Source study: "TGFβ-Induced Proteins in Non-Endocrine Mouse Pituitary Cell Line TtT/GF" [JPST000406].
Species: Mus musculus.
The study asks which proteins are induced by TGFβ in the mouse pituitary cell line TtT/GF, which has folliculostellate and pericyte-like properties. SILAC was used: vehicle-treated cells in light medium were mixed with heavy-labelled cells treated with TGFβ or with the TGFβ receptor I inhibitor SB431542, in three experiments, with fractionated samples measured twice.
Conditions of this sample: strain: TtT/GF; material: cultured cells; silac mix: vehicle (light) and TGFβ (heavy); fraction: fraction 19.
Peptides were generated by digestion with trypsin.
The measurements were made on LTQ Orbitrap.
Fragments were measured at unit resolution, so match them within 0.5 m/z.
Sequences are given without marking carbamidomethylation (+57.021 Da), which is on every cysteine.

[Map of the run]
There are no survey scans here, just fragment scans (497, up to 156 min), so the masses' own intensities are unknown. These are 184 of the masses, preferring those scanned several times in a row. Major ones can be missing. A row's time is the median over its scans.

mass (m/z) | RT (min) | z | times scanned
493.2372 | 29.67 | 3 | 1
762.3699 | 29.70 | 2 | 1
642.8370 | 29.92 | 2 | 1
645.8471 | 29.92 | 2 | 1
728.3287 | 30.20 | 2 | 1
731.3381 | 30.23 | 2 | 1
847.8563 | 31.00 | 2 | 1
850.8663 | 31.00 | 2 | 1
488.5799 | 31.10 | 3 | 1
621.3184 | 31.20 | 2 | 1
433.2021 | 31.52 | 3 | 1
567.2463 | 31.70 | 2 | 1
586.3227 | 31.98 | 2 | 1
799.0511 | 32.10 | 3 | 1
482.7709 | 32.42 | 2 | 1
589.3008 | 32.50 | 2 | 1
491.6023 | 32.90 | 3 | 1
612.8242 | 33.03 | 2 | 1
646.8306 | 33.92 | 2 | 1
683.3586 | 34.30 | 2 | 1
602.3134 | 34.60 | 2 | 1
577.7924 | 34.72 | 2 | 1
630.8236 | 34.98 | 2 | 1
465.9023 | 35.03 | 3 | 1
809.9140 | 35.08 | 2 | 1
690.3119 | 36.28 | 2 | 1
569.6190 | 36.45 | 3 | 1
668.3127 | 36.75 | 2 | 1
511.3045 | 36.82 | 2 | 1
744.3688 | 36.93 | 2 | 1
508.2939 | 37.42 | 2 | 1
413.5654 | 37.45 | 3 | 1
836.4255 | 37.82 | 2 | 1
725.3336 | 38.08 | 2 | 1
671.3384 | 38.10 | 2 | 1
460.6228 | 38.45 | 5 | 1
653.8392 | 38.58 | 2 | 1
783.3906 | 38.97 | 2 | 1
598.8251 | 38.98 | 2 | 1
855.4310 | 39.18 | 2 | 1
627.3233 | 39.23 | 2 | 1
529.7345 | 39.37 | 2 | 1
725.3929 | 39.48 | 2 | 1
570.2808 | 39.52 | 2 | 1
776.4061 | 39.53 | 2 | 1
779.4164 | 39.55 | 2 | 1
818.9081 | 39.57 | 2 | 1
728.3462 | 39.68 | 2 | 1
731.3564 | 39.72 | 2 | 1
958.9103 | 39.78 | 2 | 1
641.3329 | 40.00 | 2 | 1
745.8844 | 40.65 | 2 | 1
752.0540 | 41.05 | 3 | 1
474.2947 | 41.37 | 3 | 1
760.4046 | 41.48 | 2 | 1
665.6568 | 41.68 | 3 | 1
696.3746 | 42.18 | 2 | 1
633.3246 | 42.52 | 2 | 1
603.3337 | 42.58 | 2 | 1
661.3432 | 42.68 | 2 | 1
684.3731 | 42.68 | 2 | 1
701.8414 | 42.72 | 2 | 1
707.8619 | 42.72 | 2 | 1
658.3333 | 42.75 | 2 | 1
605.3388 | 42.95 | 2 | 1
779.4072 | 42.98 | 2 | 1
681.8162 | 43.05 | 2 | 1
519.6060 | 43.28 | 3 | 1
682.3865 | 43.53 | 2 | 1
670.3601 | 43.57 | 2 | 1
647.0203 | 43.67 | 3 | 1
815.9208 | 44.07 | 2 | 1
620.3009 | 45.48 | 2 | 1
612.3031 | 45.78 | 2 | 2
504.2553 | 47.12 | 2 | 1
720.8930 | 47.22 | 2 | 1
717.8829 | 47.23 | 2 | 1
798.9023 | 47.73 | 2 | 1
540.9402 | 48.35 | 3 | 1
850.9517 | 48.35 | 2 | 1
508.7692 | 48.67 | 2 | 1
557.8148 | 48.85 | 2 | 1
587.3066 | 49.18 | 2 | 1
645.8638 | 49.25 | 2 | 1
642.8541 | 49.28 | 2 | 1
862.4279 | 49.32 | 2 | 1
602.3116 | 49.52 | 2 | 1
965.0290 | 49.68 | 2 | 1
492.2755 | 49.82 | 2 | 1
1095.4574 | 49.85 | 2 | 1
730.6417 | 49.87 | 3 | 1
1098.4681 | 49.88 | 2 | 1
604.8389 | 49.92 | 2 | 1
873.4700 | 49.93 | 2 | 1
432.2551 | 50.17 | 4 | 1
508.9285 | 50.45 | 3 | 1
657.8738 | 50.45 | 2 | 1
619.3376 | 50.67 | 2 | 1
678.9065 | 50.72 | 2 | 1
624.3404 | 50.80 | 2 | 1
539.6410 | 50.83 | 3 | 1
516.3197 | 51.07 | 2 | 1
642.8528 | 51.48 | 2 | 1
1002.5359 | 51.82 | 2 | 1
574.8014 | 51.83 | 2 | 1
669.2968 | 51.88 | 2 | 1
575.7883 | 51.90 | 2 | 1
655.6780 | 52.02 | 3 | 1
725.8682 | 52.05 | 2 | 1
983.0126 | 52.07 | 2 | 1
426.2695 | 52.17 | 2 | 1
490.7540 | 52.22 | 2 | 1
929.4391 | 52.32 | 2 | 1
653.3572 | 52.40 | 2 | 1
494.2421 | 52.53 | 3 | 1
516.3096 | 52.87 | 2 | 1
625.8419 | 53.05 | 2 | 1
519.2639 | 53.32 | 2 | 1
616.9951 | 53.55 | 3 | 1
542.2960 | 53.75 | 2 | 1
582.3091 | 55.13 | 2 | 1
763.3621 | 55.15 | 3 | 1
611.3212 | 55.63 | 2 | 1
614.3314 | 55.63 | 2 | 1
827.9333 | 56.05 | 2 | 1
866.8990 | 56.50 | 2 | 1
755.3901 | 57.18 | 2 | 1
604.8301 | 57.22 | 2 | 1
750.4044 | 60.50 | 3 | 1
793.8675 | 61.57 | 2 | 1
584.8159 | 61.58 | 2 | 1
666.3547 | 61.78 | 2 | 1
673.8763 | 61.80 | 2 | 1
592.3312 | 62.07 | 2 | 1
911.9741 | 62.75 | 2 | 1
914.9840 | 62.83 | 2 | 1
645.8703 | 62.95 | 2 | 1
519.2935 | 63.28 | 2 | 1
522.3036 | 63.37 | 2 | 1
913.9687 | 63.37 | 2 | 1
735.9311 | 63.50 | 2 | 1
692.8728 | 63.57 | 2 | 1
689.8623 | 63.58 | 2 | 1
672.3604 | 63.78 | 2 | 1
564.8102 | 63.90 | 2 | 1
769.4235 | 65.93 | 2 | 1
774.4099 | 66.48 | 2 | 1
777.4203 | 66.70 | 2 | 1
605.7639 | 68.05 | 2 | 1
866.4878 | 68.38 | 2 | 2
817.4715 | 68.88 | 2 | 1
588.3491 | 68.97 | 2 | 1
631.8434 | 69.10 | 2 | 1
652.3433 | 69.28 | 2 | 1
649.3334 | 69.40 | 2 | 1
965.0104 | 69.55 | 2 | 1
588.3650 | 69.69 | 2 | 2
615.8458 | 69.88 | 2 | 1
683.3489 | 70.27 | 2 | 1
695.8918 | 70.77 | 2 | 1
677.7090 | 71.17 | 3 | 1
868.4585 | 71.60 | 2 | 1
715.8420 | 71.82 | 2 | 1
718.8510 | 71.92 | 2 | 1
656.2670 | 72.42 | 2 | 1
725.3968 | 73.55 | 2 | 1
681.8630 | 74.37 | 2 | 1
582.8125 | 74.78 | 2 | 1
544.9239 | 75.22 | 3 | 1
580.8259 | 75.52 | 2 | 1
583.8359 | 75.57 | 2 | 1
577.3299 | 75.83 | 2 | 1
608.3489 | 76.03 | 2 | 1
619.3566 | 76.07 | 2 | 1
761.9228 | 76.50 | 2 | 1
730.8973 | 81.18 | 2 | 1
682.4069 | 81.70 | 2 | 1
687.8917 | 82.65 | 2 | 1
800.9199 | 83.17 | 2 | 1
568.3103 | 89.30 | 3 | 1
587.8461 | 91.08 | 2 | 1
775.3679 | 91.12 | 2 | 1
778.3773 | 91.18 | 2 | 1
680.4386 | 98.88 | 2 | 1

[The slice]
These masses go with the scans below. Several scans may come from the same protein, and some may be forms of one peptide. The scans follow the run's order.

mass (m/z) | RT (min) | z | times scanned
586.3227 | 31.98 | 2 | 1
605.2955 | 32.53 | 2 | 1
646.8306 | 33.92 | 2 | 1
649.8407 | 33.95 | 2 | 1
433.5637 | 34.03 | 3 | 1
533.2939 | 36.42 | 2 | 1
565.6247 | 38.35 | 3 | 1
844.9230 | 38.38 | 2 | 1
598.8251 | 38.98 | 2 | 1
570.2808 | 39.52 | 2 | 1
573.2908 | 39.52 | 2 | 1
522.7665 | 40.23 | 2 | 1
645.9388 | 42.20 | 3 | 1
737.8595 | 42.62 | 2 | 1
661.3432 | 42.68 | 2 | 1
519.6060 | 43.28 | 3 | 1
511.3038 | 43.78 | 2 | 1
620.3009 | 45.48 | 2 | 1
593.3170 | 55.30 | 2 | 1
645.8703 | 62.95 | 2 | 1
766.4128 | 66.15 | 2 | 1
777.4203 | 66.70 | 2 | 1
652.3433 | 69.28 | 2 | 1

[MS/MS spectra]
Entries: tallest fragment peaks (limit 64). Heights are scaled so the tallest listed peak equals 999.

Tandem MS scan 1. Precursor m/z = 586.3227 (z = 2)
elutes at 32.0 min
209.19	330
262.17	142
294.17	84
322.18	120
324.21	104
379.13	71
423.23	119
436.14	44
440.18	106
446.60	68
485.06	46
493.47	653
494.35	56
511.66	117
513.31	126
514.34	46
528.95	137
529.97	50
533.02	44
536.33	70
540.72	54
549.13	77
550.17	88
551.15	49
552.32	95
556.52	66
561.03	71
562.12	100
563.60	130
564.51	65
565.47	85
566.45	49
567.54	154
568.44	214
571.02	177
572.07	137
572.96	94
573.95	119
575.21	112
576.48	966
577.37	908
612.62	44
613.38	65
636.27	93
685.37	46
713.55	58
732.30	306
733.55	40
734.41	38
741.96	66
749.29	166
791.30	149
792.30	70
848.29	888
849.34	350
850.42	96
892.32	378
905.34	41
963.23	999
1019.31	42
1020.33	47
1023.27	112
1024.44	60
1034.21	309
What each peak is:
- 324.21: y3 +GNK[Label:13C(6)]
- 423.23: y4 +V
- 536.33: y5 +L
- 732.30: y7 +PV
- 892.32: y8 +C
- 446.60: y8^2
- 963.23: y9 +A
- 1034.21: y10 +A
- 209.19: b2 +HA
- 440.18: b4 +AC
- 636.27: b6 +PV
- 749.29: b7 +L
- 848.29: b8 +V
- 905.34: b9 +G
- 1019.31: b10 +N
- 262.17: b3-H2O
- 849.34: b8 M+1
Sequence: HAACPVLVGNK[Label:13C(6)]
Certainty: 99%
Protein: Prolyl 4-hydroxylase subunit alpha-1 (P4ha1, Q60715)

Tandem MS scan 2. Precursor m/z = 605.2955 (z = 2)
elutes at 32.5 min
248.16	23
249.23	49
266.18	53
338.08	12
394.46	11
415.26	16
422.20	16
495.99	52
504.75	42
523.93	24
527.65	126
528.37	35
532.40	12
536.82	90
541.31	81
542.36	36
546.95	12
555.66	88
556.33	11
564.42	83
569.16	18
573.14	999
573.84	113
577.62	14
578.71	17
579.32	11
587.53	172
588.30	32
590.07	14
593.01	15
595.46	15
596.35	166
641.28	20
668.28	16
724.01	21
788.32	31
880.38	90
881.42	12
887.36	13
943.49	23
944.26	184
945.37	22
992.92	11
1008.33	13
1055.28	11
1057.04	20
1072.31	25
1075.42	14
What each peak is: none
Sequence: no peptide assigned

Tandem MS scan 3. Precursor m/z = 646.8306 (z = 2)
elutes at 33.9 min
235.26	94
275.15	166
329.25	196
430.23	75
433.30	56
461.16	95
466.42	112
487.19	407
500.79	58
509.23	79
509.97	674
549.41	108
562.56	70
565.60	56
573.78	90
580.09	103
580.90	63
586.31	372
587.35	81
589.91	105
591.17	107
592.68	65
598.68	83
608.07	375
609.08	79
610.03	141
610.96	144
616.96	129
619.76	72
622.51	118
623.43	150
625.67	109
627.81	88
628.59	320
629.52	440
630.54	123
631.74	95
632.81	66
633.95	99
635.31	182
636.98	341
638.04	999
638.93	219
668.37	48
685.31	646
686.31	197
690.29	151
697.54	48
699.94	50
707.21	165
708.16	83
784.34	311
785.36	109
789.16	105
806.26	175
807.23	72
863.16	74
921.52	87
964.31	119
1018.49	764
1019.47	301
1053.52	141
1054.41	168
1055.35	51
What each peak is:
- 329.25: y3 +PGR
- 430.23: y4 +T
- 487.19: y5 +G
- 586.31: y6 +V
- 685.31: y7 +V
- 784.34: y8 +V
- 921.52: y9 +H
- 461.16: y9^2
- 1018.49: y10 +P
- 509.97: y10^2
- 589.91: y11^2 +C
- 275.15: b2 +NC
- 509.23: b4 +PH
- 608.07: b5 +V
- 707.21: b6 +V
- 806.26: b7 +V
- 863.16: b8 +G
- 964.31: b9 +T
- 668.37: y7-NH3
- 500.79: y10-H2O^2
- 591.17: b5-NH3
- 690.29: b6-NH3
- 580.09: a5
- 638.04: precursor-H2O^2
- 587.35: y6 M+1
- 609.08: b5 M+1
- 686.31: y7 M+1
- 708.16: b6 M+1
- 785.36: y8 M+1
- 807.23: b7 M+1
- 1019.47: y10 M+1
Sequence: NCPHVVVGTPGR
Certainty: 99%
Protein: ATP-dependent RNA helicase DDX39A (Ddx39a, Q8VDW0)

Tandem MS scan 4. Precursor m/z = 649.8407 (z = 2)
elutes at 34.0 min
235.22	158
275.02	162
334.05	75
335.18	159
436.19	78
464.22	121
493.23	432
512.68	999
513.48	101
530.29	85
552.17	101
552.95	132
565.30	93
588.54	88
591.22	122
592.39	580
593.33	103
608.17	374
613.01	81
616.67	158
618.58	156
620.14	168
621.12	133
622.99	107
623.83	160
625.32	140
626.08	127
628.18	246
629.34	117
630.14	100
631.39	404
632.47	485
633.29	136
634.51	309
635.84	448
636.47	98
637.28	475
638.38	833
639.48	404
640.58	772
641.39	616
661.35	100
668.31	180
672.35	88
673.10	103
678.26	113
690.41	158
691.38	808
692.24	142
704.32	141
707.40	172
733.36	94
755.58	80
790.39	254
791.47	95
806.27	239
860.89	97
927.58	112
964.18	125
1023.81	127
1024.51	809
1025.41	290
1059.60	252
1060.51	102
Compared with scan 3, the neutral mass is about 6.02 Da heavier. The peaks in common include scan 3's b2, b5, b6 and b7. Moved by the same mass: that scan's y3 to 335.18, y4 to 436.19, y5 to 493.23, y6 to 592.39, y7 to 691.38.
What each peak is:
- 335.18: y3 +PGR[Label:13C(6)]
- 436.19: y4 +T
- 493.23: y5 +G
- 592.39: y6 +V
- 691.38: y7 +V
- 790.39: y8 +V
- 927.58: y9 +H
- 464.22: y9^2
- 1024.51: y10 +P
- 512.68: y10^2
- 275.02: b2 +NC
- 608.17: b5 +PHV
- 707.40: b6 +V
- 806.27: b7 +V
- 591.22: b5-NH3
- 640.58: precursor-H2O^2
- 593.33: y6 M+1
- 692.24: y7 M+1
- 791.47: y8 M+1
- 1025.41: y10 M+1
Sequence: NCPHVVVGTPGR[Label:13C(6)]
Certainty: 99%
Protein: ATP-dependent RNA helicase DDX39A (Ddx39a, Q8VDW0)

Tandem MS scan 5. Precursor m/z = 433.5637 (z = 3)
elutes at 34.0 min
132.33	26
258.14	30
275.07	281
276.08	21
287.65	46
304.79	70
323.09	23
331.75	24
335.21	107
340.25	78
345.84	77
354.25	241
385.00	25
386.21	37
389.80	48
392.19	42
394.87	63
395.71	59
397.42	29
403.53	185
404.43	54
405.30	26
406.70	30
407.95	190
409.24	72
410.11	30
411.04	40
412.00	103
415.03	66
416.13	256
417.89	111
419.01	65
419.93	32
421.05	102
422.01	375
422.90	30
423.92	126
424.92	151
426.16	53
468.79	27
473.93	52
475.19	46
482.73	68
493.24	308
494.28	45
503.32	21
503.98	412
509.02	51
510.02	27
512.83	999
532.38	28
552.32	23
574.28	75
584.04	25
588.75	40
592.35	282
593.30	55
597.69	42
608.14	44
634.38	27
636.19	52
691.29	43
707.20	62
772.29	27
Same neutral mass as scan 4, at another charge and at about the same time. The peaks in common include scan 4's b2, b5, b6, y3, y5, y6 and y10^2.
What each peak is:
- 335.21: y3 +PGR[Label:13C(6)]
- 493.24: y5 +GT
- 592.35: y6 +V
- 512.83: y10^2
- 275.07: b2 +NC
- 608.14: b5 +PHV
- 707.20: b6 +V
- 403.53: b7^2 +V
- 503.98: y10-H2O^2
- 354.25: b6^2 or b3-H2O
- 494.28: y5 M+1
- 593.30: y6 M+1
Sequence: NCPHVVVGTPGR[Label:13C(6)]
Certainty: 99%
Protein: ATP-dependent RNA helicase DDX39A (Ddx39a, Q8VDW0)

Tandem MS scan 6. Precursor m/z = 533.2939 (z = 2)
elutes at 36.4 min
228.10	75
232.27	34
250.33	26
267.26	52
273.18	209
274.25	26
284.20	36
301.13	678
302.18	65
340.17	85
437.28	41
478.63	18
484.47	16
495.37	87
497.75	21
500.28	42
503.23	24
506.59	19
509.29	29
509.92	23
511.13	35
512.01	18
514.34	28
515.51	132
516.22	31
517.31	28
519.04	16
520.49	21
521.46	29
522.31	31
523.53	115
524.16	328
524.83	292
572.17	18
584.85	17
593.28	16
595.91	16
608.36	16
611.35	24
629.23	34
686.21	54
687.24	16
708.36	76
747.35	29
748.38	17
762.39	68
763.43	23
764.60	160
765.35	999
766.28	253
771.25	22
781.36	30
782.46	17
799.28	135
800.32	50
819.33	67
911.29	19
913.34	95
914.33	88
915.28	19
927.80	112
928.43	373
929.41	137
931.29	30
What each peak is:
- 437.28: y4
- 708.36: y7 +GLT
- 765.35: y8 +G
- 928.43: y9 +Y
- 301.13: b2 +HY
- 629.23: b6
- 686.21: b7 +G
- 799.28: b8 +L
- 913.34: b9 +N
- 747.35: y8-H2O
- 340.17: b3-H2O
- 611.35: b6-H2O
- 781.36: b8-H2O
- 273.18: a2
- 524.16: precursor-H2O^2
- 687.24: b7 M+1
- 766.28: y8 M+1
- 782.46: b8-H2O M+1
- 800.32: b8 M+1
- 929.41: y9 M+1
Sequence: HYGGLTGLNK[Label:13C(6)]
Certainty: 99%
Protein: Phosphoglycerate mutase 1 (Pgam1, Q9DBJ1) (or a close relative)

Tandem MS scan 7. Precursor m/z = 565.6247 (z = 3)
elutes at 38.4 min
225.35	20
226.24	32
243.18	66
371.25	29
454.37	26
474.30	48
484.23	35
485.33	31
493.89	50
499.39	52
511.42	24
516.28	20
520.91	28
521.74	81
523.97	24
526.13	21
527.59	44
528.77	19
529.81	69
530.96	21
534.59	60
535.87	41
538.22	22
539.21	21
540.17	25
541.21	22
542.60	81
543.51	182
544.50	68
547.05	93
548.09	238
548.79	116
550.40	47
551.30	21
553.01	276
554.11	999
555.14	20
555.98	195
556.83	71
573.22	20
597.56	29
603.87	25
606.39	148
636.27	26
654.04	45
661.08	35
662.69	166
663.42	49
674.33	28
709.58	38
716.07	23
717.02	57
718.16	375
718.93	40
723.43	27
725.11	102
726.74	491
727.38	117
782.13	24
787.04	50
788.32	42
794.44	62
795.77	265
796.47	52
What each peak is:
- 474.30: y4
- 674.33: y6 +TV
- 555.98: y10^2
- 606.39: y11^2 +T
- 662.69: y12^2 +I
- 726.74: y13^2 +Q
- 243.18: b2 +NQ
- 371.25: b3 +Q
- 484.23: b4 +I
- 547.05: y10-H2O^2
- 718.16: y13-H2O^2
- 553.01: b10-H2O^2
Sequence: NQQITHANNTVSSFK[Label:13C(6)]
Certainty: 99%
Protein: Heat shock protein 105 kDa (Hsph1, Q61699)

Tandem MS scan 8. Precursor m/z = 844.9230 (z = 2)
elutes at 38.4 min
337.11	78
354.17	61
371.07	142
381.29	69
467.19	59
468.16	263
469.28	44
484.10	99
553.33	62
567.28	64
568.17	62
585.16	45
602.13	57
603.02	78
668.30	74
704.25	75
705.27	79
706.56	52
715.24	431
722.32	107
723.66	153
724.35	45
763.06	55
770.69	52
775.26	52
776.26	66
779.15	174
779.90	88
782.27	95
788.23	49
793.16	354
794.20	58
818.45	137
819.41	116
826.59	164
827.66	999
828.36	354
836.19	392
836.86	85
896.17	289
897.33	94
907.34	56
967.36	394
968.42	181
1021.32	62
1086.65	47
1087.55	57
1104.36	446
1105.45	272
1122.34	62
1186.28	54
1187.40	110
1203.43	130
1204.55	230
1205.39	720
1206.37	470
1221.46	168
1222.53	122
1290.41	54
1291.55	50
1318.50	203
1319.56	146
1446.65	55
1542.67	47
Relative to scan 7, this peptide measures about 6.02 Da lighter. The peaks in common include scan 7's b3 and b4. Shifted by that mass, divided by the ion's charge: scan 7's y4 to 468.16, y6 to 668.30, y13^2 to 723.66.
What each peak is:
- 468.16: y4
- 668.30: y6 +TV
- 782.27: y7 +N
- 896.17: y8 +N
- 967.36: y9 +A
- 1104.36: y10 +H
- 1205.39: y11 +T
- 1318.50: y12 +I
- 1446.65: y13 +Q
- 723.66: y13^2
- 371.07: b3 +NQQ
- 484.10: b4 +I
- 585.16: b5 +T
- 722.32: b6 +H
- 793.16: b7 +A
- 907.34: b8 +N
- 1021.32: b9 +N
- 1122.34: b10 +T
- 1221.46: b11 +V
- 1542.67: b14 +SSF
- 1187.40: y11-H2O
- 467.19: b4-NH3
- 704.25: b6-H2O
- 705.27: b6-NH3
- 775.26: b7-H2O
- 776.26: b7-NH3
- 1203.43: b11-H2O
- 1290.41: b12-H2O
- 836.19: precursor-H2O^2
- 469.28: y4 M+1
- 794.20: b7 M+1
- 897.33: y8 M+1
- 968.42: y9 M+1
- 1105.45: y10 M+1
- 1206.37: y11 M+1
- 1222.53: b11 M+1
- 1319.56: y12 M+1
Sequence: NQQITHANNTVSSFK
Certainty: 99%
Protein: Heat shock protein 105 kDa (Hsph1, Q61699)

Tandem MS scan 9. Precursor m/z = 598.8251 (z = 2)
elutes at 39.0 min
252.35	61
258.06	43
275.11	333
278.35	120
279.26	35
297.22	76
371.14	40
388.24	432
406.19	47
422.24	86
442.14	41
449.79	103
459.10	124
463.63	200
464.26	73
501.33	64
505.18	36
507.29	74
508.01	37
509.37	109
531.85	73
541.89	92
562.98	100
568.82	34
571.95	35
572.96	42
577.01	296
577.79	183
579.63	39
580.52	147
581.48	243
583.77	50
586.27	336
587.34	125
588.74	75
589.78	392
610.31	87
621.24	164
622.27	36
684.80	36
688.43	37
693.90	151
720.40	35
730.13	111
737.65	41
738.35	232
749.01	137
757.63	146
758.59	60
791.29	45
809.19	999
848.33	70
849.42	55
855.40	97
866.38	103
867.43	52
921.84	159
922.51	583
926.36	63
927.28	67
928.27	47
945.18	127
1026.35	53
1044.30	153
What each peak is:
- 422.24: y4
- 509.37: y5 +S
- 610.31: y6 +T
- 738.35: y7 +Q
- 809.19: y8 +A
- 922.51: y9 +I
- 541.89: y10^2 +C
- 275.11: b2 +NC
- 388.24: b3 +I
- 459.10: b4 +A
- 688.43: b6 +QT
- 945.18: b9 +SAV
- 1044.30: b10 +V
- 720.40: y7-H2O
- 791.29: y8-H2O
- 258.06: b2-NH3
- 371.14: b3-NH3
- 442.14: b4-NH3
- 927.28: b9-H2O
- 1026.35: b10-H2O
- 589.78: precursor-H2O^2
Sequence: NCIAQTSAVVK[Label:13C(6)]
Certainty: 99%
Protein: Protein MIX23 (Mix23, Q8R3Q6)

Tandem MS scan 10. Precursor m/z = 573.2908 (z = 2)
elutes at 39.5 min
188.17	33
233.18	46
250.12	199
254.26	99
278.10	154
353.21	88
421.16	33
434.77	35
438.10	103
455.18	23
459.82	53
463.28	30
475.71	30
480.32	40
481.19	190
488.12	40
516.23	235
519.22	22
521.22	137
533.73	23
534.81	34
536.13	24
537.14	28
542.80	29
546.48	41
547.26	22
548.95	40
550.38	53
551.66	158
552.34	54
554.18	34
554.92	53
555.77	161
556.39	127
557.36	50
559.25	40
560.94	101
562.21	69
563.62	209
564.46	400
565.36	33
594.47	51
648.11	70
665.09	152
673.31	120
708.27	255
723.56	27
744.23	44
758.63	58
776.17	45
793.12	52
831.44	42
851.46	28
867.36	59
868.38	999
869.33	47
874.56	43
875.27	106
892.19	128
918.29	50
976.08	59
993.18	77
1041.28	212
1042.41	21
What each peak is:
- 254.26: y2 +TK[Label:13C(6)]
- 353.21: y3 +V
- 481.19: y4 +Q
- 708.27: y6 +NI
- 868.38: y7 +C
- 516.23: y8^2 +Y
- 278.10: b2 +NY
- 438.10: b3 +C
- 665.09: b5 +NI
- 793.12: b6 +Q
- 892.19: b7 +V
- 463.28: y4-H2O
- 421.16: b3-NH3
- 648.11: b5-NH3
- 776.17: b6-NH3
- 875.27: b7-NH3
- 250.12: a2
- 564.46: precursor-H2O^2
- 869.33: y7 M+1
Sequence: NYCNIQVTK[Label:13C(6)]
Certainty: 99%
Protein: Coatomer subunit delta (Arcn1, Q5XJY5)

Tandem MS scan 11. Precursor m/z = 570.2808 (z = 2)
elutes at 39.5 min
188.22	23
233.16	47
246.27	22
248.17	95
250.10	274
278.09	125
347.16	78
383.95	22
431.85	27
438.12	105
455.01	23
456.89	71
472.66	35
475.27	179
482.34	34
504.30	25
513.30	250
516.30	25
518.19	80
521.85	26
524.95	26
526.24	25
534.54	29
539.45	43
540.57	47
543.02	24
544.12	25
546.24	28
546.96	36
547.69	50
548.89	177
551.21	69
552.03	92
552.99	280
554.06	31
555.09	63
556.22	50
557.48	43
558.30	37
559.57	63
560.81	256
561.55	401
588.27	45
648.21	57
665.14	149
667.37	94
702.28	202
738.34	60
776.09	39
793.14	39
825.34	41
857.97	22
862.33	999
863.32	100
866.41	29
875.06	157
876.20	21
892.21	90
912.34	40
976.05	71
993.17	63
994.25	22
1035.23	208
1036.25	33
Compared with scan 10, this peptide measures about 6.02 Da lighter. The peaks in common include that scan's b2, b3, b5, b6 and b7. Moved by the same mass: that scan's y2 to 248.17, y3 to 347.16, y4 to 475.27, y6 to 702.28, y7 to 862.33.
What each peak is:
- 248.17: y2 +TK
- 347.16: y3 +V
- 475.27: y4 +Q
- 588.27: y5 +I
- 702.28: y6 +N
- 862.33: y7 +C
- 513.30: y8^2 +Y
- 278.09: b2 +NY
- 438.12: b3 +C
- 552.03: b4 +N
- 665.14: b5 +I
- 793.14: b6 +Q
- 892.21: b7 +V
- 648.21: b5-NH3
- 250.10: a2
- 561.55: precursor-H2O^2
- 863.32: y7 M+1
Sequence: NYCNIQVTK
Certainty: 99%
Protein: Coatomer subunit delta (Arcn1, Q5XJY5)

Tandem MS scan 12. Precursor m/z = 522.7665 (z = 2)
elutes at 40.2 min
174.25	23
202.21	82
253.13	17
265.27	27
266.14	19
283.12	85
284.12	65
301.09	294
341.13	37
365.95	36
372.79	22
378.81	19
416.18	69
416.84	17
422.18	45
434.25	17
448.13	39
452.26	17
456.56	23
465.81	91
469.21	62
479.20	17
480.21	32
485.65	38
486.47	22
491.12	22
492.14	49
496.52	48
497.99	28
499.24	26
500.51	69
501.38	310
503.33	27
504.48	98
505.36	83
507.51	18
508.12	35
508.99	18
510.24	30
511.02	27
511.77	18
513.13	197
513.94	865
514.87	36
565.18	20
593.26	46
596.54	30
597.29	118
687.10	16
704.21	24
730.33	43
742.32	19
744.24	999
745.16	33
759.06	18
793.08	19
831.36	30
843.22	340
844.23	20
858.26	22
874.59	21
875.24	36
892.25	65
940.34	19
What each peak is:
- 341.13: y3 +GMK[Label:13C(6)]
- 469.21: y4 +Q
- 597.29: y5 +Q
- 744.24: y6 +F
- 843.22: y7 +V
- 422.18: y7^2
- 465.81: y8^2 +S
- 202.21: b2 +NS
- 301.09: b3 +V
- 448.13: b4 +F
- 704.21: b6 +QQ
- 892.25: b8 +GM
- 283.12: b3-H2O
- 875.24: b8-NH3
- 513.94: precursor-H2O^2
- 745.16: y6 M+1
- 844.23: y7 M+1
Sequence: NSVFQQGMK[Label:13C(6)]
Certainty: 99%
Protein: Sodium/potassium-transporting ATPase subunit alpha-1 (Atp1a1, Q8VDN2) (or a close relative)

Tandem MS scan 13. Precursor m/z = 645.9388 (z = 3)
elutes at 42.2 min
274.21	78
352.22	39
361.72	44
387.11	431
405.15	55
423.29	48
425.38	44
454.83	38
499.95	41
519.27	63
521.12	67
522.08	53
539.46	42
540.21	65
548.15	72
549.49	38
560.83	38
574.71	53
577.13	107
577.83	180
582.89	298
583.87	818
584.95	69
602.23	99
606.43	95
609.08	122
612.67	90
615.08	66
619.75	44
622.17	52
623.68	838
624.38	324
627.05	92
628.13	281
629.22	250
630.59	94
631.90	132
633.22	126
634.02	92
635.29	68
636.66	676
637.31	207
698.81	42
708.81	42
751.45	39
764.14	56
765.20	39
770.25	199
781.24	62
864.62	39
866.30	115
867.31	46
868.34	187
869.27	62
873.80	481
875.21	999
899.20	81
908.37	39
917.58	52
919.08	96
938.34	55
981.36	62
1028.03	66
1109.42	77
What each peak is:
- 425.38: y3 +EDR[Label:13C(6)]
- 540.21: y4 +D
- 770.25: y6 +DD
- 899.20: y7 +E
- 708.81: y11^2
- 875.21: y14^2 +PVH
- 919.08: y15^2 +S
- 908.37: b8
- 454.83: b8^2
- 519.27: b9^2 +E
- 583.87: b10^2 +E
- 698.81: b12^2 +DD
- 637.31: y5-H2O
- 866.30: y14-H2O^2
Sequence: VSPVHCLDEEDDDEDR[Label:13C(6)]
Certainty: 99%
Protein: Collagen alpha-1(XVIII) chain (Col18a1, P39061)

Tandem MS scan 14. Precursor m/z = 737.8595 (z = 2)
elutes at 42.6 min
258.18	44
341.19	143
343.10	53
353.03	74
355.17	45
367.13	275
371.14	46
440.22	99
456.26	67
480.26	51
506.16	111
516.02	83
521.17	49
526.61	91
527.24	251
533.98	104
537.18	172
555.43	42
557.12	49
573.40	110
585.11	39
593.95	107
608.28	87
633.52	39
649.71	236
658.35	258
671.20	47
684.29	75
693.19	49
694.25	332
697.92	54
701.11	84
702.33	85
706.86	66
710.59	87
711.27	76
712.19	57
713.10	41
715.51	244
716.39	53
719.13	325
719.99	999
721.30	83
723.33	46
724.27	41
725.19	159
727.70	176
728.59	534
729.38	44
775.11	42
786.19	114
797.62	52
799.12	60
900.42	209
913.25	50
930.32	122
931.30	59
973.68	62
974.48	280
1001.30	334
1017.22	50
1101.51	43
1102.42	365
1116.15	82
What each peak is:
- 341.19: y2 +CR[Label:13C(6)]
- 440.22: y3 +V
- 527.24: y4 +S
- 658.35: y5 +M
- 786.19: y6 +Q
- 900.42: y7 +N
- 1001.30: y8 +T
- 1102.42: y9 +T
- 608.28: y10^2 +L
- 355.17: b4-H2O
- 456.26: b5-H2O
- 557.12: b6-H2O
- 671.20: b7-H2O
- 930.32: b9-H2O
- 728.59: precursor-H2O^2
Sequence: TGTLTTNQMSVCR[Label:13C(6)]
Certainty: 99%
Protein: Sarcoplasmic/endoplasmic reticulum calcium ATPase 2 (Atp2a2, O55143) (or a close relative)

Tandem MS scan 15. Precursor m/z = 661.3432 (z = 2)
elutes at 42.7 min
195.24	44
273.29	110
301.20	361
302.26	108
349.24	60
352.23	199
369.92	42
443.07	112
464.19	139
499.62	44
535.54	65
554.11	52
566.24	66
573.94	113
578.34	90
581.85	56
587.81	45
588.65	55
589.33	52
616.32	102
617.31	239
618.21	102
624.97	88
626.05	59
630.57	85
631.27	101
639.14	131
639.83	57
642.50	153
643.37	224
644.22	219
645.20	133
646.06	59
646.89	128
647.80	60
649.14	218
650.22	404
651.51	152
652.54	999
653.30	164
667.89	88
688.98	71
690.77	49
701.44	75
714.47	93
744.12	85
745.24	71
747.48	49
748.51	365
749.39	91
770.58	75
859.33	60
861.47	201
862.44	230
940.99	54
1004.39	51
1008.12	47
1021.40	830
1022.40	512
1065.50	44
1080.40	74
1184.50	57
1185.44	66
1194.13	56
What each peak is:
- 464.19: y4
- 578.34: y5 +N
- 649.14: y6 +A
- 748.51: y7 +V
- 861.47: y8 +I
- 1021.40: y9 +C
- 1184.50: y10 +Y
- 301.20: b2 +HY
- 573.94: b4 +CI
- 744.12: b6 +VA
- 349.24: y3-H2O
- 631.27: y6-H2O
- 1004.39: y9-NH3
- 443.07: b3-H2O
- 652.54: precursor-H2O^2
- 749.39: y7 M+1
- 1022.40: y9 M+1
Sequence: HYCIVANPVSR[Label:13C(6)]
Certainty: 99%
Protein: Major vault protein (Mvp, Q9EQK5)

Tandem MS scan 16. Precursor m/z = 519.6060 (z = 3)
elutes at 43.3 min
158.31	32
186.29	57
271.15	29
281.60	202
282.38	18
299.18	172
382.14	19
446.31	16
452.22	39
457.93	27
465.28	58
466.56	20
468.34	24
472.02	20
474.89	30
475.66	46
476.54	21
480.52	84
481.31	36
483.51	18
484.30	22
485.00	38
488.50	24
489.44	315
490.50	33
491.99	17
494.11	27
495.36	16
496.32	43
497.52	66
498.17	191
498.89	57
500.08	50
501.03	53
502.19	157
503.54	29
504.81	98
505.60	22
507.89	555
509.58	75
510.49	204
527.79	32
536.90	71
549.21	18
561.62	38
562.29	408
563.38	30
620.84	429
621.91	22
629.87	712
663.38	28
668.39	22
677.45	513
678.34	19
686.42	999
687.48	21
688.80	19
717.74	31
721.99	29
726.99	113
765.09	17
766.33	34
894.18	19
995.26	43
What each peak is:
- 465.28: y4
- 562.29: y5 +P
- 281.60: y5^2
- 663.38: y6 +T
- 536.90: y10^2
- 629.87: y11^2 +W
- 686.42: y12^2 +L
- 721.99: y13^2 +A
- 186.29: b2 +NA
- 299.18: b3 +L
- 498.17: b9^2
- 620.84: y11-H2O^2
- 677.45: y12-H2O^2
- 489.44: b9-H2O^2
- 271.15: a3
- 563.38: y5 M+1
Sequence: NALWHTGNTPGQVR[Label:13C(6)]
Certainty: 99%
Protein: Thrombospondin-1 (Thbs1, P35441)

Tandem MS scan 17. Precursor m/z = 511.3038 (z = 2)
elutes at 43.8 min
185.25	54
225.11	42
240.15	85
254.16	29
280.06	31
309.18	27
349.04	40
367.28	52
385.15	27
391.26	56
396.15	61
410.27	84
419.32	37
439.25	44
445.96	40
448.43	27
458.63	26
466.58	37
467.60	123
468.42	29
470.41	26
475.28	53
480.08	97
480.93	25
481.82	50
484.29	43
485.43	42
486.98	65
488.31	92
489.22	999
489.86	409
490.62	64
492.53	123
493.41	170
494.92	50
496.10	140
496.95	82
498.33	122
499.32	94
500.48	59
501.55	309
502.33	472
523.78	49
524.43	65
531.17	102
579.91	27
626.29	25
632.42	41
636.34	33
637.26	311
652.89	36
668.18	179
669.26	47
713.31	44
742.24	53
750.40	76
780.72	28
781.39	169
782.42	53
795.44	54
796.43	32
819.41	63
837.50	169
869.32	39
What each peak is:
- 309.18: y3 +GVK[Label:13C(6)]
- 396.15: y4 +S
- 524.43: y5 +Q
- 637.26: y6 +L
- 750.40: y7 +L
- 837.50: y8 +S
- 185.25: b2 +SP
- 385.15: b4 +SL
- 498.33: b5 +L
- 626.29: b6 +Q
- 713.31: b7 +S
- 869.32: b9 +GV
- 819.41: y8-H2O
- 410.27: y8-H2O^2
- 254.16: b3-H2O
- 367.28: b4-H2O
- 480.08: b5-H2O
- 502.33: precursor-H2O^2
- 480.93: b5-H2O M+1
Sequence: SPSLLQSGVK[Label:13C(6)]
Certainty: 99%
Protein: Myb-binding protein 1A (Mybbp1a, Q7TPV4)

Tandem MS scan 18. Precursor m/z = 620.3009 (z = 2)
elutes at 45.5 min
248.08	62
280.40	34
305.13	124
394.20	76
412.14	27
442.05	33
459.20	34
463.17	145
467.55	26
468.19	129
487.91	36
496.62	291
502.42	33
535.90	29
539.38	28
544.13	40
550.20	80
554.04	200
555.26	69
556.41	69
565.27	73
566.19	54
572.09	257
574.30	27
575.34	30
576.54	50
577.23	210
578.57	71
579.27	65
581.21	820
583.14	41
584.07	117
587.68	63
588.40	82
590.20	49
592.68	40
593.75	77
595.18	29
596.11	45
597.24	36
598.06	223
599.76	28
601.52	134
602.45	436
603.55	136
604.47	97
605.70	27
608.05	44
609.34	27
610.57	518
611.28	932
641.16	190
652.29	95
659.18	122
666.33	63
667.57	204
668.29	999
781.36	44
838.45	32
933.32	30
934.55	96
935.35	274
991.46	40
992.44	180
What each peak is:
- 581.21: y5
- 668.29: y6 +S
- 781.36: y7 +L
- 838.45: y8 +G
- 935.35: y9 +P
- 468.19: y9^2
- 992.44: y10 +G
- 496.62: y10^2
- 248.08: b2 +CS
- 305.13: b3 +G
- 572.09: b6 +PGL
- 659.18: b7 +S
- 641.16: b7-H2O
- 544.13: a6
- 611.28: precursor-H2O^2
Sequence: CSGPGLSPGM[Oxidation]VR[Label:13C(6)]
Certainty: 90%
Alternative assignments: CSGPGLSP[Oxidation]GMVR[Label:13C(6)] (confidence 5%)
Too few site-determining ions to place the modification firmly.
Protein: Filamin-A (Flna, Q8BTM8)

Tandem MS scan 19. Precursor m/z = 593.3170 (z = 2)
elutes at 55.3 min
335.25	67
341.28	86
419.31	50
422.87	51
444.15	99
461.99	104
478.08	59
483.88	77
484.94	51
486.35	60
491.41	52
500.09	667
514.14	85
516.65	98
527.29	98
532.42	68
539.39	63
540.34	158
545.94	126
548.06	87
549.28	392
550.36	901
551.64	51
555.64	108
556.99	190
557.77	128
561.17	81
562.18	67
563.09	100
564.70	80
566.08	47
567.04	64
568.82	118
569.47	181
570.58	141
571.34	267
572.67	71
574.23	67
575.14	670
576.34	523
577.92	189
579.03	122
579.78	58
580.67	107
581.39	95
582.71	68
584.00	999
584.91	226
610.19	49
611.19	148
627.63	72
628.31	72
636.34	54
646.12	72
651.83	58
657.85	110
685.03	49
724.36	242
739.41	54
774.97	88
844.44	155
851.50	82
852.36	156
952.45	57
What each peak is:
- 540.34: y5
- 611.19: y6 +A
- 724.36: y7 +L
- 852.36: y9 +GA
- 500.09: y10^2 +M[Oxidation]
- 461.99: b5
- 575.14: b6 +L
- 646.12: b7 +A
- 444.15: b5-H2O
- 628.31: b7-H2O
- 584.00: precursor-H2O^2
Sequence: SVM[Oxidation]GALASQATK[Label:13C(6)]
Certainty: 55%
Protein: 26S proteasome non-ATPase regulatory subunit 4 (Psmd4, O35226), if the peptide is right

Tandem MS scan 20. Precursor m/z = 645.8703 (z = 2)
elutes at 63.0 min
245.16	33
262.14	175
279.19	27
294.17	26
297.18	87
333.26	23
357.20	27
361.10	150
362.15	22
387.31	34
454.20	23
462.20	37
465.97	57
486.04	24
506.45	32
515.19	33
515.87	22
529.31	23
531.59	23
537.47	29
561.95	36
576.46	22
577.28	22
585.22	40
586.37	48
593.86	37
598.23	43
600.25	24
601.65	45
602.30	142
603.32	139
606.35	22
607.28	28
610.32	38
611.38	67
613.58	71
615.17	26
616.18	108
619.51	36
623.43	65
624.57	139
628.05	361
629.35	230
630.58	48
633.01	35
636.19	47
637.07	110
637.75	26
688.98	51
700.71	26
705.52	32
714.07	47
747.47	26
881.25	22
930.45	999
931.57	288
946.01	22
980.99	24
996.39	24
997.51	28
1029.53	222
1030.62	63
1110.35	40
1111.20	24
What each peak is:
- 294.17: y2 +IR[Label:13C(6)]
- 577.28: y5 +ALV
- 705.52: y6 +Q
- 930.45: y8 +PQ
- 1029.53: y9 +V
- 262.14: b2 +NM[Oxidation]
- 361.10: b3 +V
- 586.37: b5 +PQ
- 997.51: b9
- 881.25: b8-NH3
- 637.07: precursor-H2O^2
- 362.15: b3 M+1
- 931.57: y8 M+1
- 1030.62: y9 M+1
Sequence: NM[Oxidation]VPQQALVIR[Label:13C(6)]
Certainty: 99%
Protein: Sodium/potassium-transporting ATPase subunit alpha-1 (Atp1a1, Q8VDN2) (or a close relative)

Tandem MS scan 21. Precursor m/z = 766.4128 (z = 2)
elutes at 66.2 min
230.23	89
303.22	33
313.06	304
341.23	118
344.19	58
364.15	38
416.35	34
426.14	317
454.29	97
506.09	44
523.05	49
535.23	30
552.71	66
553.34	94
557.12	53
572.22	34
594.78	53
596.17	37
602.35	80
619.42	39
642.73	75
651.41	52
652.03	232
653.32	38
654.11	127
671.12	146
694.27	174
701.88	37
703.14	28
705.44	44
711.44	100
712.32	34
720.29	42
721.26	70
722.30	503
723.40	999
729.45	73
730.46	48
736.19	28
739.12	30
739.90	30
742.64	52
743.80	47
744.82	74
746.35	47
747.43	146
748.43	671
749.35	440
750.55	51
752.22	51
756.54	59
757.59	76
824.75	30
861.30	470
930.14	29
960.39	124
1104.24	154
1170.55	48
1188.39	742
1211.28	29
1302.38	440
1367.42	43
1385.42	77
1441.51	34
What each peak is:
- 303.22: y3 +GVK
- 602.35: y6 +SVL
- 703.14: y7 +T
- 861.30: y9 +TG
- 960.39: y10 +V
- 1188.39: y12 +PM
- 594.78: y12^2
- 1302.38: y13 +N
- 652.03: y13^2
- 230.23: b2 +TQ
- 572.22: b5 +NPM
- 671.12: b6 +V
- 930.14: b9 +TGT
- 1385.42: b14
- 1170.55: y12-H2O
- 653.32: b6-H2O
- 654.11: b6-NH3
- 1367.42: b14-H2O
Sequence: TQNPMVTGTSVLGVK
Certainty: 99%
Protein: Proteasome subunit beta type-4 (Psmb4, P99026)

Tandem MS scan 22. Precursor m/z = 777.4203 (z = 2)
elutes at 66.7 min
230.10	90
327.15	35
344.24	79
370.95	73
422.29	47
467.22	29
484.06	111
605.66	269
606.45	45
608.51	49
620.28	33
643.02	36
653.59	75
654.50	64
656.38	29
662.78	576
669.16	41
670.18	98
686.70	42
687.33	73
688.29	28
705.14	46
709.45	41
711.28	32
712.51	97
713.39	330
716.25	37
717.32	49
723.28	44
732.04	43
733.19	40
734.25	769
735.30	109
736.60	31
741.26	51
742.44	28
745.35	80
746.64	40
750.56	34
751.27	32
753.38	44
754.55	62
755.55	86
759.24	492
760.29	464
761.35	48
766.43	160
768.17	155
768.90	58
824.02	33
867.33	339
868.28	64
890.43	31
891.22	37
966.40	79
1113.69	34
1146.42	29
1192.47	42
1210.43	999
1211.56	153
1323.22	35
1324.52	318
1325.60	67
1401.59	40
Against scan 21, the neutral mass is about 22.02 Da heavier. Shared peaks include that scan's b2. Shifted by that mass, divided by the ion's charge: that scan's y12 to 1210.43, y12^2 to 605.66, y13 to 1324.52, y13^2 to 662.78.
What each peak is:
- 422.29: y4
- 709.45: y7 +TSV
- 766.43: y8 +G
- 867.33: y9 +T
- 966.40: y10 +V
- 484.06: y10^2
- 1113.69: y11 +M[Oxidation]
- 1210.43: y12 +P
- 605.66: y12^2
- 1324.52: y13 +N
- 662.78: y13^2
- 230.10: b2 +TQ
- 344.24: b3 +N
- 687.33: b6 +PM[Oxidation]V
- 1401.59: b14
- 1192.47: y12-H2O
- 327.15: b3-NH3
- 669.16: b6-H2O
- 670.18: b6-NH3
- 768.17: precursor-H2O^2
- 688.29: b6 M+1
- 868.28: y9 M+1
- 1211.56: y12 M+1
- 1325.60: y13 M+1
Sequence: TQNPM[Oxidation]VTGTSVLGVK[Label:13C(6)]
Certainty: 99%
Protein: Proteasome subunit beta type-4 (Psmb4, P99026)

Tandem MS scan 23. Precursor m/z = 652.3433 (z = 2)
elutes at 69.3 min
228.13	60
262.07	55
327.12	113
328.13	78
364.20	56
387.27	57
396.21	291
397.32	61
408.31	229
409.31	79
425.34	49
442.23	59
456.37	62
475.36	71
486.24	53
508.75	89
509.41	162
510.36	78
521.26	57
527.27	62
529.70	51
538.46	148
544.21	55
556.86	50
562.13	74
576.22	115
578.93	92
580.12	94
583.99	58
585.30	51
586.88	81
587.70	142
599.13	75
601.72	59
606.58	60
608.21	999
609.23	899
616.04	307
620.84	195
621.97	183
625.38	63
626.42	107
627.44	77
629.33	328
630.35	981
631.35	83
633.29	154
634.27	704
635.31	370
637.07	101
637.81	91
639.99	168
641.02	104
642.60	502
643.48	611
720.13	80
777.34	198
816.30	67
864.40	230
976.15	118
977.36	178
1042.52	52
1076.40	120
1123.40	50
What each peak is:
- 475.36: y3 +M[Oxidation]FR[Label:13C(6)]
- 576.22: y4 +T
- 720.13: y6 +GS
- 777.34: y7 +G
- 864.40: y8 +S
- 977.36: y9 +L
- 1076.40: y10 +V
- 228.13: b2 +NI
- 327.12: b3 +V
- 527.27: b5 +LS
- 1123.40: b11
- 509.41: b5-H2O
- 643.48: precursor-H2O^2
Sequence: NIVLSGGSTM[Oxidation]FR[Label:13C(6)]
Certainty: 99%
Protein: Actin-related protein 3 (Actr3, Q99JY9)

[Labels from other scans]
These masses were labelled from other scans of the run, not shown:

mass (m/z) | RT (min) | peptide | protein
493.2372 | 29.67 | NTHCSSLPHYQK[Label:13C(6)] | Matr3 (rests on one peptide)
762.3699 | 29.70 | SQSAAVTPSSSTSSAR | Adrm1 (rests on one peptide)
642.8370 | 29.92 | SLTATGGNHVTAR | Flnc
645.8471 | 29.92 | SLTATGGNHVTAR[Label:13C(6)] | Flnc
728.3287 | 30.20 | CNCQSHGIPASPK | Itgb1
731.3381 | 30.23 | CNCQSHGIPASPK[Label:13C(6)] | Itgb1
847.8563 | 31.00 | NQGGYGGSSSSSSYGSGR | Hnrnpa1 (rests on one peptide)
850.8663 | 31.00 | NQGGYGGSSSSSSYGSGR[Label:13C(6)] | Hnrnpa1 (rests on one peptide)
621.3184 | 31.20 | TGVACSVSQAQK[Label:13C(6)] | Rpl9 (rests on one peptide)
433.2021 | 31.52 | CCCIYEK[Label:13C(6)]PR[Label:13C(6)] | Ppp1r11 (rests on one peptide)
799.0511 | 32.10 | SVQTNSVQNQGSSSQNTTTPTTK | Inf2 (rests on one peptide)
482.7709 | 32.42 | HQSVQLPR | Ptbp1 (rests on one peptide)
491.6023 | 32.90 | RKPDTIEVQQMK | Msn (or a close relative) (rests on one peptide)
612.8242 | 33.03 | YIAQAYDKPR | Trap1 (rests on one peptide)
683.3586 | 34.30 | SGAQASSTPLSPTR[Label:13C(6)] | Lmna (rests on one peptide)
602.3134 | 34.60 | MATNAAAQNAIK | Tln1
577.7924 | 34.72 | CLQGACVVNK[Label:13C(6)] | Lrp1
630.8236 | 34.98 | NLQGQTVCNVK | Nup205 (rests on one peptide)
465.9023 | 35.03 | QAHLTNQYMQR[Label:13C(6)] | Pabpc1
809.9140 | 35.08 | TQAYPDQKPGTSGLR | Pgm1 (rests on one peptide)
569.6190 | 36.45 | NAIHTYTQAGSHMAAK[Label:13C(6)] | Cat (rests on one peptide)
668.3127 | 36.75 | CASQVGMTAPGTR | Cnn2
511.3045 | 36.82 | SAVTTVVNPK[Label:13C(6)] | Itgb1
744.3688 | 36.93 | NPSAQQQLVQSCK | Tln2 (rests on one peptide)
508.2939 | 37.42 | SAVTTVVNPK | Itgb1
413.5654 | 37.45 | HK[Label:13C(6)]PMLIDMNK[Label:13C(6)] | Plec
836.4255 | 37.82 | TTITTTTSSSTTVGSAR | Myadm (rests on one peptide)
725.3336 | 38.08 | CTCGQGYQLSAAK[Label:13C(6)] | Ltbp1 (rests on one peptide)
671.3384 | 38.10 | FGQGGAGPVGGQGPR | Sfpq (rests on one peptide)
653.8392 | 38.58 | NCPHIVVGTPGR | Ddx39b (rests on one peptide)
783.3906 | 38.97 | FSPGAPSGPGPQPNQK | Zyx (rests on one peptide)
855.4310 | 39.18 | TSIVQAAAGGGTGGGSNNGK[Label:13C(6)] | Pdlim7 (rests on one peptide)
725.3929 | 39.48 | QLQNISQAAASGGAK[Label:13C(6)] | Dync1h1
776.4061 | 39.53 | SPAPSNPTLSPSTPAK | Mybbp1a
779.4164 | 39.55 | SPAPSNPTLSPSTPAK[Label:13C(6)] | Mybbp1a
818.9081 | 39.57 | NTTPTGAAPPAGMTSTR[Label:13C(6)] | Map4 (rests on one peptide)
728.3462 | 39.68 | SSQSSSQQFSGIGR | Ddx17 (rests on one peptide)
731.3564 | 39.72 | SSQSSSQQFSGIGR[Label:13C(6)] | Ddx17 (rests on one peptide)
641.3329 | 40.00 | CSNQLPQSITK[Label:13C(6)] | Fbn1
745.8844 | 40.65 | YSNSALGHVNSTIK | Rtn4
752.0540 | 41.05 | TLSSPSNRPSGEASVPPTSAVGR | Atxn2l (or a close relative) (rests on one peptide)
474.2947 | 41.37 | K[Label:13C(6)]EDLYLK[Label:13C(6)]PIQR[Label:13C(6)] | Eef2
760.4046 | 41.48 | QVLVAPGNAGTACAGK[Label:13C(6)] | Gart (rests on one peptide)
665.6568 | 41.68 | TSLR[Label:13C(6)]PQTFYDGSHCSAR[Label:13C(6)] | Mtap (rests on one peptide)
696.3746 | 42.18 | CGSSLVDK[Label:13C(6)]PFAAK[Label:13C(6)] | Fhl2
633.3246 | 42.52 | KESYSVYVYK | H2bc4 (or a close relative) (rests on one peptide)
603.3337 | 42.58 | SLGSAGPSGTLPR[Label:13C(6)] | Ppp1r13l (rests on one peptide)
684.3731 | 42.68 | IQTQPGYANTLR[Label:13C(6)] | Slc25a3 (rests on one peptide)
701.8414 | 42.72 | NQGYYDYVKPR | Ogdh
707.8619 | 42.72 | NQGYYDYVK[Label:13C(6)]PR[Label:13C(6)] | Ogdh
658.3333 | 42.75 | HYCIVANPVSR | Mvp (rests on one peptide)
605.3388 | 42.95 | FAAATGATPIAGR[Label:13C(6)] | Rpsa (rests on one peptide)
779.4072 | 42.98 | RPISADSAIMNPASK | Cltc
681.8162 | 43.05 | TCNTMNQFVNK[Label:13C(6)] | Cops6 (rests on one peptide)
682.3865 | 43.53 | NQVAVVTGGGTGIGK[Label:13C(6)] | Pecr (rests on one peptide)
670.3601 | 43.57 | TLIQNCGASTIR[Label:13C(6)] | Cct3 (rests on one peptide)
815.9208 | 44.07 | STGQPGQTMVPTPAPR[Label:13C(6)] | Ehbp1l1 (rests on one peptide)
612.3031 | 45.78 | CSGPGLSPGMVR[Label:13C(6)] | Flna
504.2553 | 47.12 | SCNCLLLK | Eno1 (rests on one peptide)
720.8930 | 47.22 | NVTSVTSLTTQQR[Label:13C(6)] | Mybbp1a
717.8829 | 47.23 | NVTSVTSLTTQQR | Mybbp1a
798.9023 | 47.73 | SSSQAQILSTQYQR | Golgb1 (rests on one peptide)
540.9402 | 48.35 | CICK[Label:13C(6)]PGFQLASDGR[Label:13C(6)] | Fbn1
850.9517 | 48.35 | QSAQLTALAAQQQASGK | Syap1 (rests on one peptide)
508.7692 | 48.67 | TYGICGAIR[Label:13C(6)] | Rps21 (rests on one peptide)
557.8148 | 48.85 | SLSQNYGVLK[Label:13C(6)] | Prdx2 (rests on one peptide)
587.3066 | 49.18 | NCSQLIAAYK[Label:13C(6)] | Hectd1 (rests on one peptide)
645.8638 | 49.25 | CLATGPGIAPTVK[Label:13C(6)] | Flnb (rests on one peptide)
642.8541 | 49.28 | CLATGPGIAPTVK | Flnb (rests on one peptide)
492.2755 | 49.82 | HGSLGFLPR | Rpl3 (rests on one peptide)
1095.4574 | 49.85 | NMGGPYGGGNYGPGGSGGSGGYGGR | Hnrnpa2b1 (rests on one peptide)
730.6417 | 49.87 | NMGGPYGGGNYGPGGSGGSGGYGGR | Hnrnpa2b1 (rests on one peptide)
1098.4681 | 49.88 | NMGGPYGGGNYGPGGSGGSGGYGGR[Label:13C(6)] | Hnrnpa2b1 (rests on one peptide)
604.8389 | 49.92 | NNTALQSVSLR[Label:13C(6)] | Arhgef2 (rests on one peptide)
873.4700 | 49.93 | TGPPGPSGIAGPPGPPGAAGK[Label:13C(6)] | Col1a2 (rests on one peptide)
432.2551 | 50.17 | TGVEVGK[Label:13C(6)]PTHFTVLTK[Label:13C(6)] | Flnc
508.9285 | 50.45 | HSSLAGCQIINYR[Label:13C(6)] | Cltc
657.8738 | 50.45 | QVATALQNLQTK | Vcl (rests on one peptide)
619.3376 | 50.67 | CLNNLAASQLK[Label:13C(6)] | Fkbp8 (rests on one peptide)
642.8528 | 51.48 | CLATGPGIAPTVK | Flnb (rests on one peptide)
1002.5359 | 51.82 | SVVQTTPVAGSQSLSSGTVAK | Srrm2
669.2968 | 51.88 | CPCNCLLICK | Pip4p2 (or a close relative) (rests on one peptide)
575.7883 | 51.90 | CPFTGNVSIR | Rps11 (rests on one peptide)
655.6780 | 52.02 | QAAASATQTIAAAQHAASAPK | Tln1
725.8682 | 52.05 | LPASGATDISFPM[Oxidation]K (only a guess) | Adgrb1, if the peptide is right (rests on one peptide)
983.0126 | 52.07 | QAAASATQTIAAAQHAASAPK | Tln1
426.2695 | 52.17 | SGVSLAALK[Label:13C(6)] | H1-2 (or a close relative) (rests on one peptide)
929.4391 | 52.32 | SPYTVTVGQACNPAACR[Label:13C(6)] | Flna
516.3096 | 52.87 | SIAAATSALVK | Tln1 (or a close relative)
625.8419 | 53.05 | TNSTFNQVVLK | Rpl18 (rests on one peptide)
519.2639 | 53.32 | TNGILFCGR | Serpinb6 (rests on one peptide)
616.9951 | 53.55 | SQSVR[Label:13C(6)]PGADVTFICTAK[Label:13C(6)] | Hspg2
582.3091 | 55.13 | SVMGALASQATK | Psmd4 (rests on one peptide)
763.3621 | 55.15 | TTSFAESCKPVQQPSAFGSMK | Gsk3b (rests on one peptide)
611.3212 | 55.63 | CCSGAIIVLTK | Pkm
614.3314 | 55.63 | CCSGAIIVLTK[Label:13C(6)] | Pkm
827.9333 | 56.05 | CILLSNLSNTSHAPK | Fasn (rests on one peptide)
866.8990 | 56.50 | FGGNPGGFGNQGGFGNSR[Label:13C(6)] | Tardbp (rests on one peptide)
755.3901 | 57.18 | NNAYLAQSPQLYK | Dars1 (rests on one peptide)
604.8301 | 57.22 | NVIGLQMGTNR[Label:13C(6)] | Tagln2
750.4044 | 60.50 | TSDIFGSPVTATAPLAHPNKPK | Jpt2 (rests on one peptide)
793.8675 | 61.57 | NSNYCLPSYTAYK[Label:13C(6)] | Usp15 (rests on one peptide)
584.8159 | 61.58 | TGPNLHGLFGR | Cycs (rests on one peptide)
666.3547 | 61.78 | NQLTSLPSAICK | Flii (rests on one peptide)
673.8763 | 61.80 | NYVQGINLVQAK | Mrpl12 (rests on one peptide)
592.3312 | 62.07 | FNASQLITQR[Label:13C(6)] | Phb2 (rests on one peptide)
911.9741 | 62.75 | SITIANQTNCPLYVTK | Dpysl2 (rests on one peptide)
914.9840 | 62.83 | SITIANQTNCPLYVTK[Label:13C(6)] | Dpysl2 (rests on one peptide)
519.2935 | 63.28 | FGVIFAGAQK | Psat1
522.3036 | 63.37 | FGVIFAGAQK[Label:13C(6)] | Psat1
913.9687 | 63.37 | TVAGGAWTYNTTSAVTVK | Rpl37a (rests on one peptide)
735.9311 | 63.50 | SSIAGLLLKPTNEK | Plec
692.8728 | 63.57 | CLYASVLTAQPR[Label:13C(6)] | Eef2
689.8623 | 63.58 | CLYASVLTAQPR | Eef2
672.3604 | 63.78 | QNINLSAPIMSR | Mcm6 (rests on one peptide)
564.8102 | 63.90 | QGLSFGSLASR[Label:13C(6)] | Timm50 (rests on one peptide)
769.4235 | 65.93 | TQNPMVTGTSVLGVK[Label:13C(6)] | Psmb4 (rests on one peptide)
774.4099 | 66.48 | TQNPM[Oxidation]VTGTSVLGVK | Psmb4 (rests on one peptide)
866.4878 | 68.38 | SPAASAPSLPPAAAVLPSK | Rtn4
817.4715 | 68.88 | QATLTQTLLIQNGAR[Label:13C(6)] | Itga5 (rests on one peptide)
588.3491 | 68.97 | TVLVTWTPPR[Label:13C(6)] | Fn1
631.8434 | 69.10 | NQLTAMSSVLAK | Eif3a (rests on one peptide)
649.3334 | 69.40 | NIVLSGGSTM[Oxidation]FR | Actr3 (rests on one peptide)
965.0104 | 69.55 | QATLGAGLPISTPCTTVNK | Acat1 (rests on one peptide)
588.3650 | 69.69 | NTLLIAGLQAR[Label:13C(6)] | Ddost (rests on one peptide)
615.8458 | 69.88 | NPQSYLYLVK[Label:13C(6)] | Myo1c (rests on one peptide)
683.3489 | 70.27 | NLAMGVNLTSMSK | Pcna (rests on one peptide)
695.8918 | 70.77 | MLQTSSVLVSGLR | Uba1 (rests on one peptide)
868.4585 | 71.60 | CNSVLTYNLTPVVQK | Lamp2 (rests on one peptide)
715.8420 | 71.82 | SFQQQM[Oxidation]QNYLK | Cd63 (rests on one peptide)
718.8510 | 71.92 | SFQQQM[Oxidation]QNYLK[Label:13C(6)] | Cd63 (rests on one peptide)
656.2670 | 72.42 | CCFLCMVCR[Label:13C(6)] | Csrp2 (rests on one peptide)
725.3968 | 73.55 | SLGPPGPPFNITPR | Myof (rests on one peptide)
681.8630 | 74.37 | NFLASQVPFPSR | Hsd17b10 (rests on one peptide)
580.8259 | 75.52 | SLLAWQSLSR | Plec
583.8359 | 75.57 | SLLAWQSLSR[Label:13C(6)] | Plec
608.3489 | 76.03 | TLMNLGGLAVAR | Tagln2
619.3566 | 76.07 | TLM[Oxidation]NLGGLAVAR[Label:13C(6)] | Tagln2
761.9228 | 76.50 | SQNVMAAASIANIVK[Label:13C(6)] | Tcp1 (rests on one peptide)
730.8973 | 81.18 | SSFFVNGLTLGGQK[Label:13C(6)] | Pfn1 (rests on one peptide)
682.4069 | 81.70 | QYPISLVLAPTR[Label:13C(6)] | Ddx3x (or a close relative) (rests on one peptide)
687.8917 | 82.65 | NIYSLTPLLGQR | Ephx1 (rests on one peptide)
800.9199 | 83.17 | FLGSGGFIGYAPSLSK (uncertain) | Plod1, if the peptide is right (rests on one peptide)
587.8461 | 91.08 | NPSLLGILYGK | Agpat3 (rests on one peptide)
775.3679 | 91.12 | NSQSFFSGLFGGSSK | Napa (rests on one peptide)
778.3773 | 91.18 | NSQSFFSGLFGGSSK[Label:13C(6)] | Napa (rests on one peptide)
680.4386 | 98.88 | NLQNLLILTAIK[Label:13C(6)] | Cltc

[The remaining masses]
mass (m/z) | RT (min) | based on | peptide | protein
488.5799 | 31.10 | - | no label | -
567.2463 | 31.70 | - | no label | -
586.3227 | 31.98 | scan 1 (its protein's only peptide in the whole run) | HAACPVLVGNK[Label:13C(6)] | P4ha1 (rests on one peptide)
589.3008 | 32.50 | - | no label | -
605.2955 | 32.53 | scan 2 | no label | -
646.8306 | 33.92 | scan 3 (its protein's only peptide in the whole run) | NCPHVVVGTPGR | Ddx39a (rests on one peptide)
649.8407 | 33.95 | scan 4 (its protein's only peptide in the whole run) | NCPHVVVGTPGR[Label:13C(6)] | Ddx39a (rests on one peptide)
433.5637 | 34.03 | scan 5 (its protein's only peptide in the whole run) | NCPHVVVGTPGR[Label:13C(6)] | Ddx39a (rests on one peptide)
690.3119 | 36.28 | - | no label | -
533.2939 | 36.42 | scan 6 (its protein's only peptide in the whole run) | HYGGLTGLNK[Label:13C(6)] | Pgam1 (or a close relative) (rests on one peptide)
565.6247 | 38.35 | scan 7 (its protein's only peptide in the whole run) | NQQITHANNTVSSFK[Label:13C(6)] | Hsph1 (rests on one peptide)
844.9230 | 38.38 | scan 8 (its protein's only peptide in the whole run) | NQQITHANNTVSSFK | Hsph1 (rests on one peptide)
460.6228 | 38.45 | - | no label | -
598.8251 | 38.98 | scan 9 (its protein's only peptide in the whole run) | NCIAQTSAVVK[Label:13C(6)] | Mix23 (rests on one peptide)
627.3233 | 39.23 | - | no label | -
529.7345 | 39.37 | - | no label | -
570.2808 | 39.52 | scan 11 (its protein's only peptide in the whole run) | NYCNIQVTK | Arcn1 (rests on one peptide)
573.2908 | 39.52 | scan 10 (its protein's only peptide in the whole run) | NYCNIQVTK[Label:13C(6)] | Arcn1 (rests on one peptide)
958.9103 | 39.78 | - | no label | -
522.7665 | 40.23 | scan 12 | NSVFQQGMK[Label:13C(6)] | Atp1a1 (or a close relative)
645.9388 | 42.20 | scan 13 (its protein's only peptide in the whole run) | VSPVHCLDEEDDDEDR[Label:13C(6)] | Col18a1 (rests on one peptide)
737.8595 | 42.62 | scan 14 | TGTLTTNQMSVCR[Label:13C(6)] | Atp2a2 (or a close relative)
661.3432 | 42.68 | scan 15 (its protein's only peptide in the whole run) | HYCIVANPVSR[Label:13C(6)] | Mvp (rests on one peptide)
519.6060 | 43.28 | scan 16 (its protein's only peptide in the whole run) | NALWHTGNTPGQVR[Label:13C(6)] | Thbs1 (rests on one peptide)
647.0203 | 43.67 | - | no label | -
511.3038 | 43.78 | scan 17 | SPSLLQSGVK[Label:13C(6)] | Mybbp1a
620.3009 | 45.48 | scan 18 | CSGPGLSPGM[Oxidation]VR[Label:13C(6)] (site uncertain) | Flna
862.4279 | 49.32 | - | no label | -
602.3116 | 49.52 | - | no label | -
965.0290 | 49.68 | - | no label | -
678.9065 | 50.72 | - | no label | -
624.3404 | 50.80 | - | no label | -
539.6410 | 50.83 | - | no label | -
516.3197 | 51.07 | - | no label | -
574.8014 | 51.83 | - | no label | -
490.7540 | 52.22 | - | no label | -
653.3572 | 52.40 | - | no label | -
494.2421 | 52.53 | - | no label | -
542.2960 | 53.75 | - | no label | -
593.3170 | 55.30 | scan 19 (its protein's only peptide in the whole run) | SVM[Oxidation]GALASQATK[Label:13C(6)] (uncertain) | Psmd4, if the peptide is right (rests on one peptide)
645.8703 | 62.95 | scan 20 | NM[Oxidation]VPQQALVIR[Label:13C(6)] | Atp1a1 (or a close relative)
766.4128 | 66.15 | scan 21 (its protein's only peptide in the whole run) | TQNPMVTGTSVLGVK | Psmb4 (rests on one peptide)
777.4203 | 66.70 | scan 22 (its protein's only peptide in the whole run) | TQNPM[Oxidation]VTGTSVLGVK[Label:13C(6)] | Psmb4 (rests on one peptide)
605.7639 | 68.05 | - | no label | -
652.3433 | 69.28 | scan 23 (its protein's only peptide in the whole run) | NIVLSGGSTM[Oxidation]FR[Label:13C(6)] | Actr3 (rests on one peptide)
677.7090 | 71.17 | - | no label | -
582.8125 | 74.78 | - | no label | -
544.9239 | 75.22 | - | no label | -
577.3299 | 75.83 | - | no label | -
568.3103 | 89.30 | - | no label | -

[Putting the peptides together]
- Scans 12 and 20: 2 peptides of Sodium/potassium-transporting ATPase subunit alpha-1 (Atp1a1, Q8VDN2). These scans cover residues 163-173 and 942-950 of its 1023 residues. Each could also come from a close relative.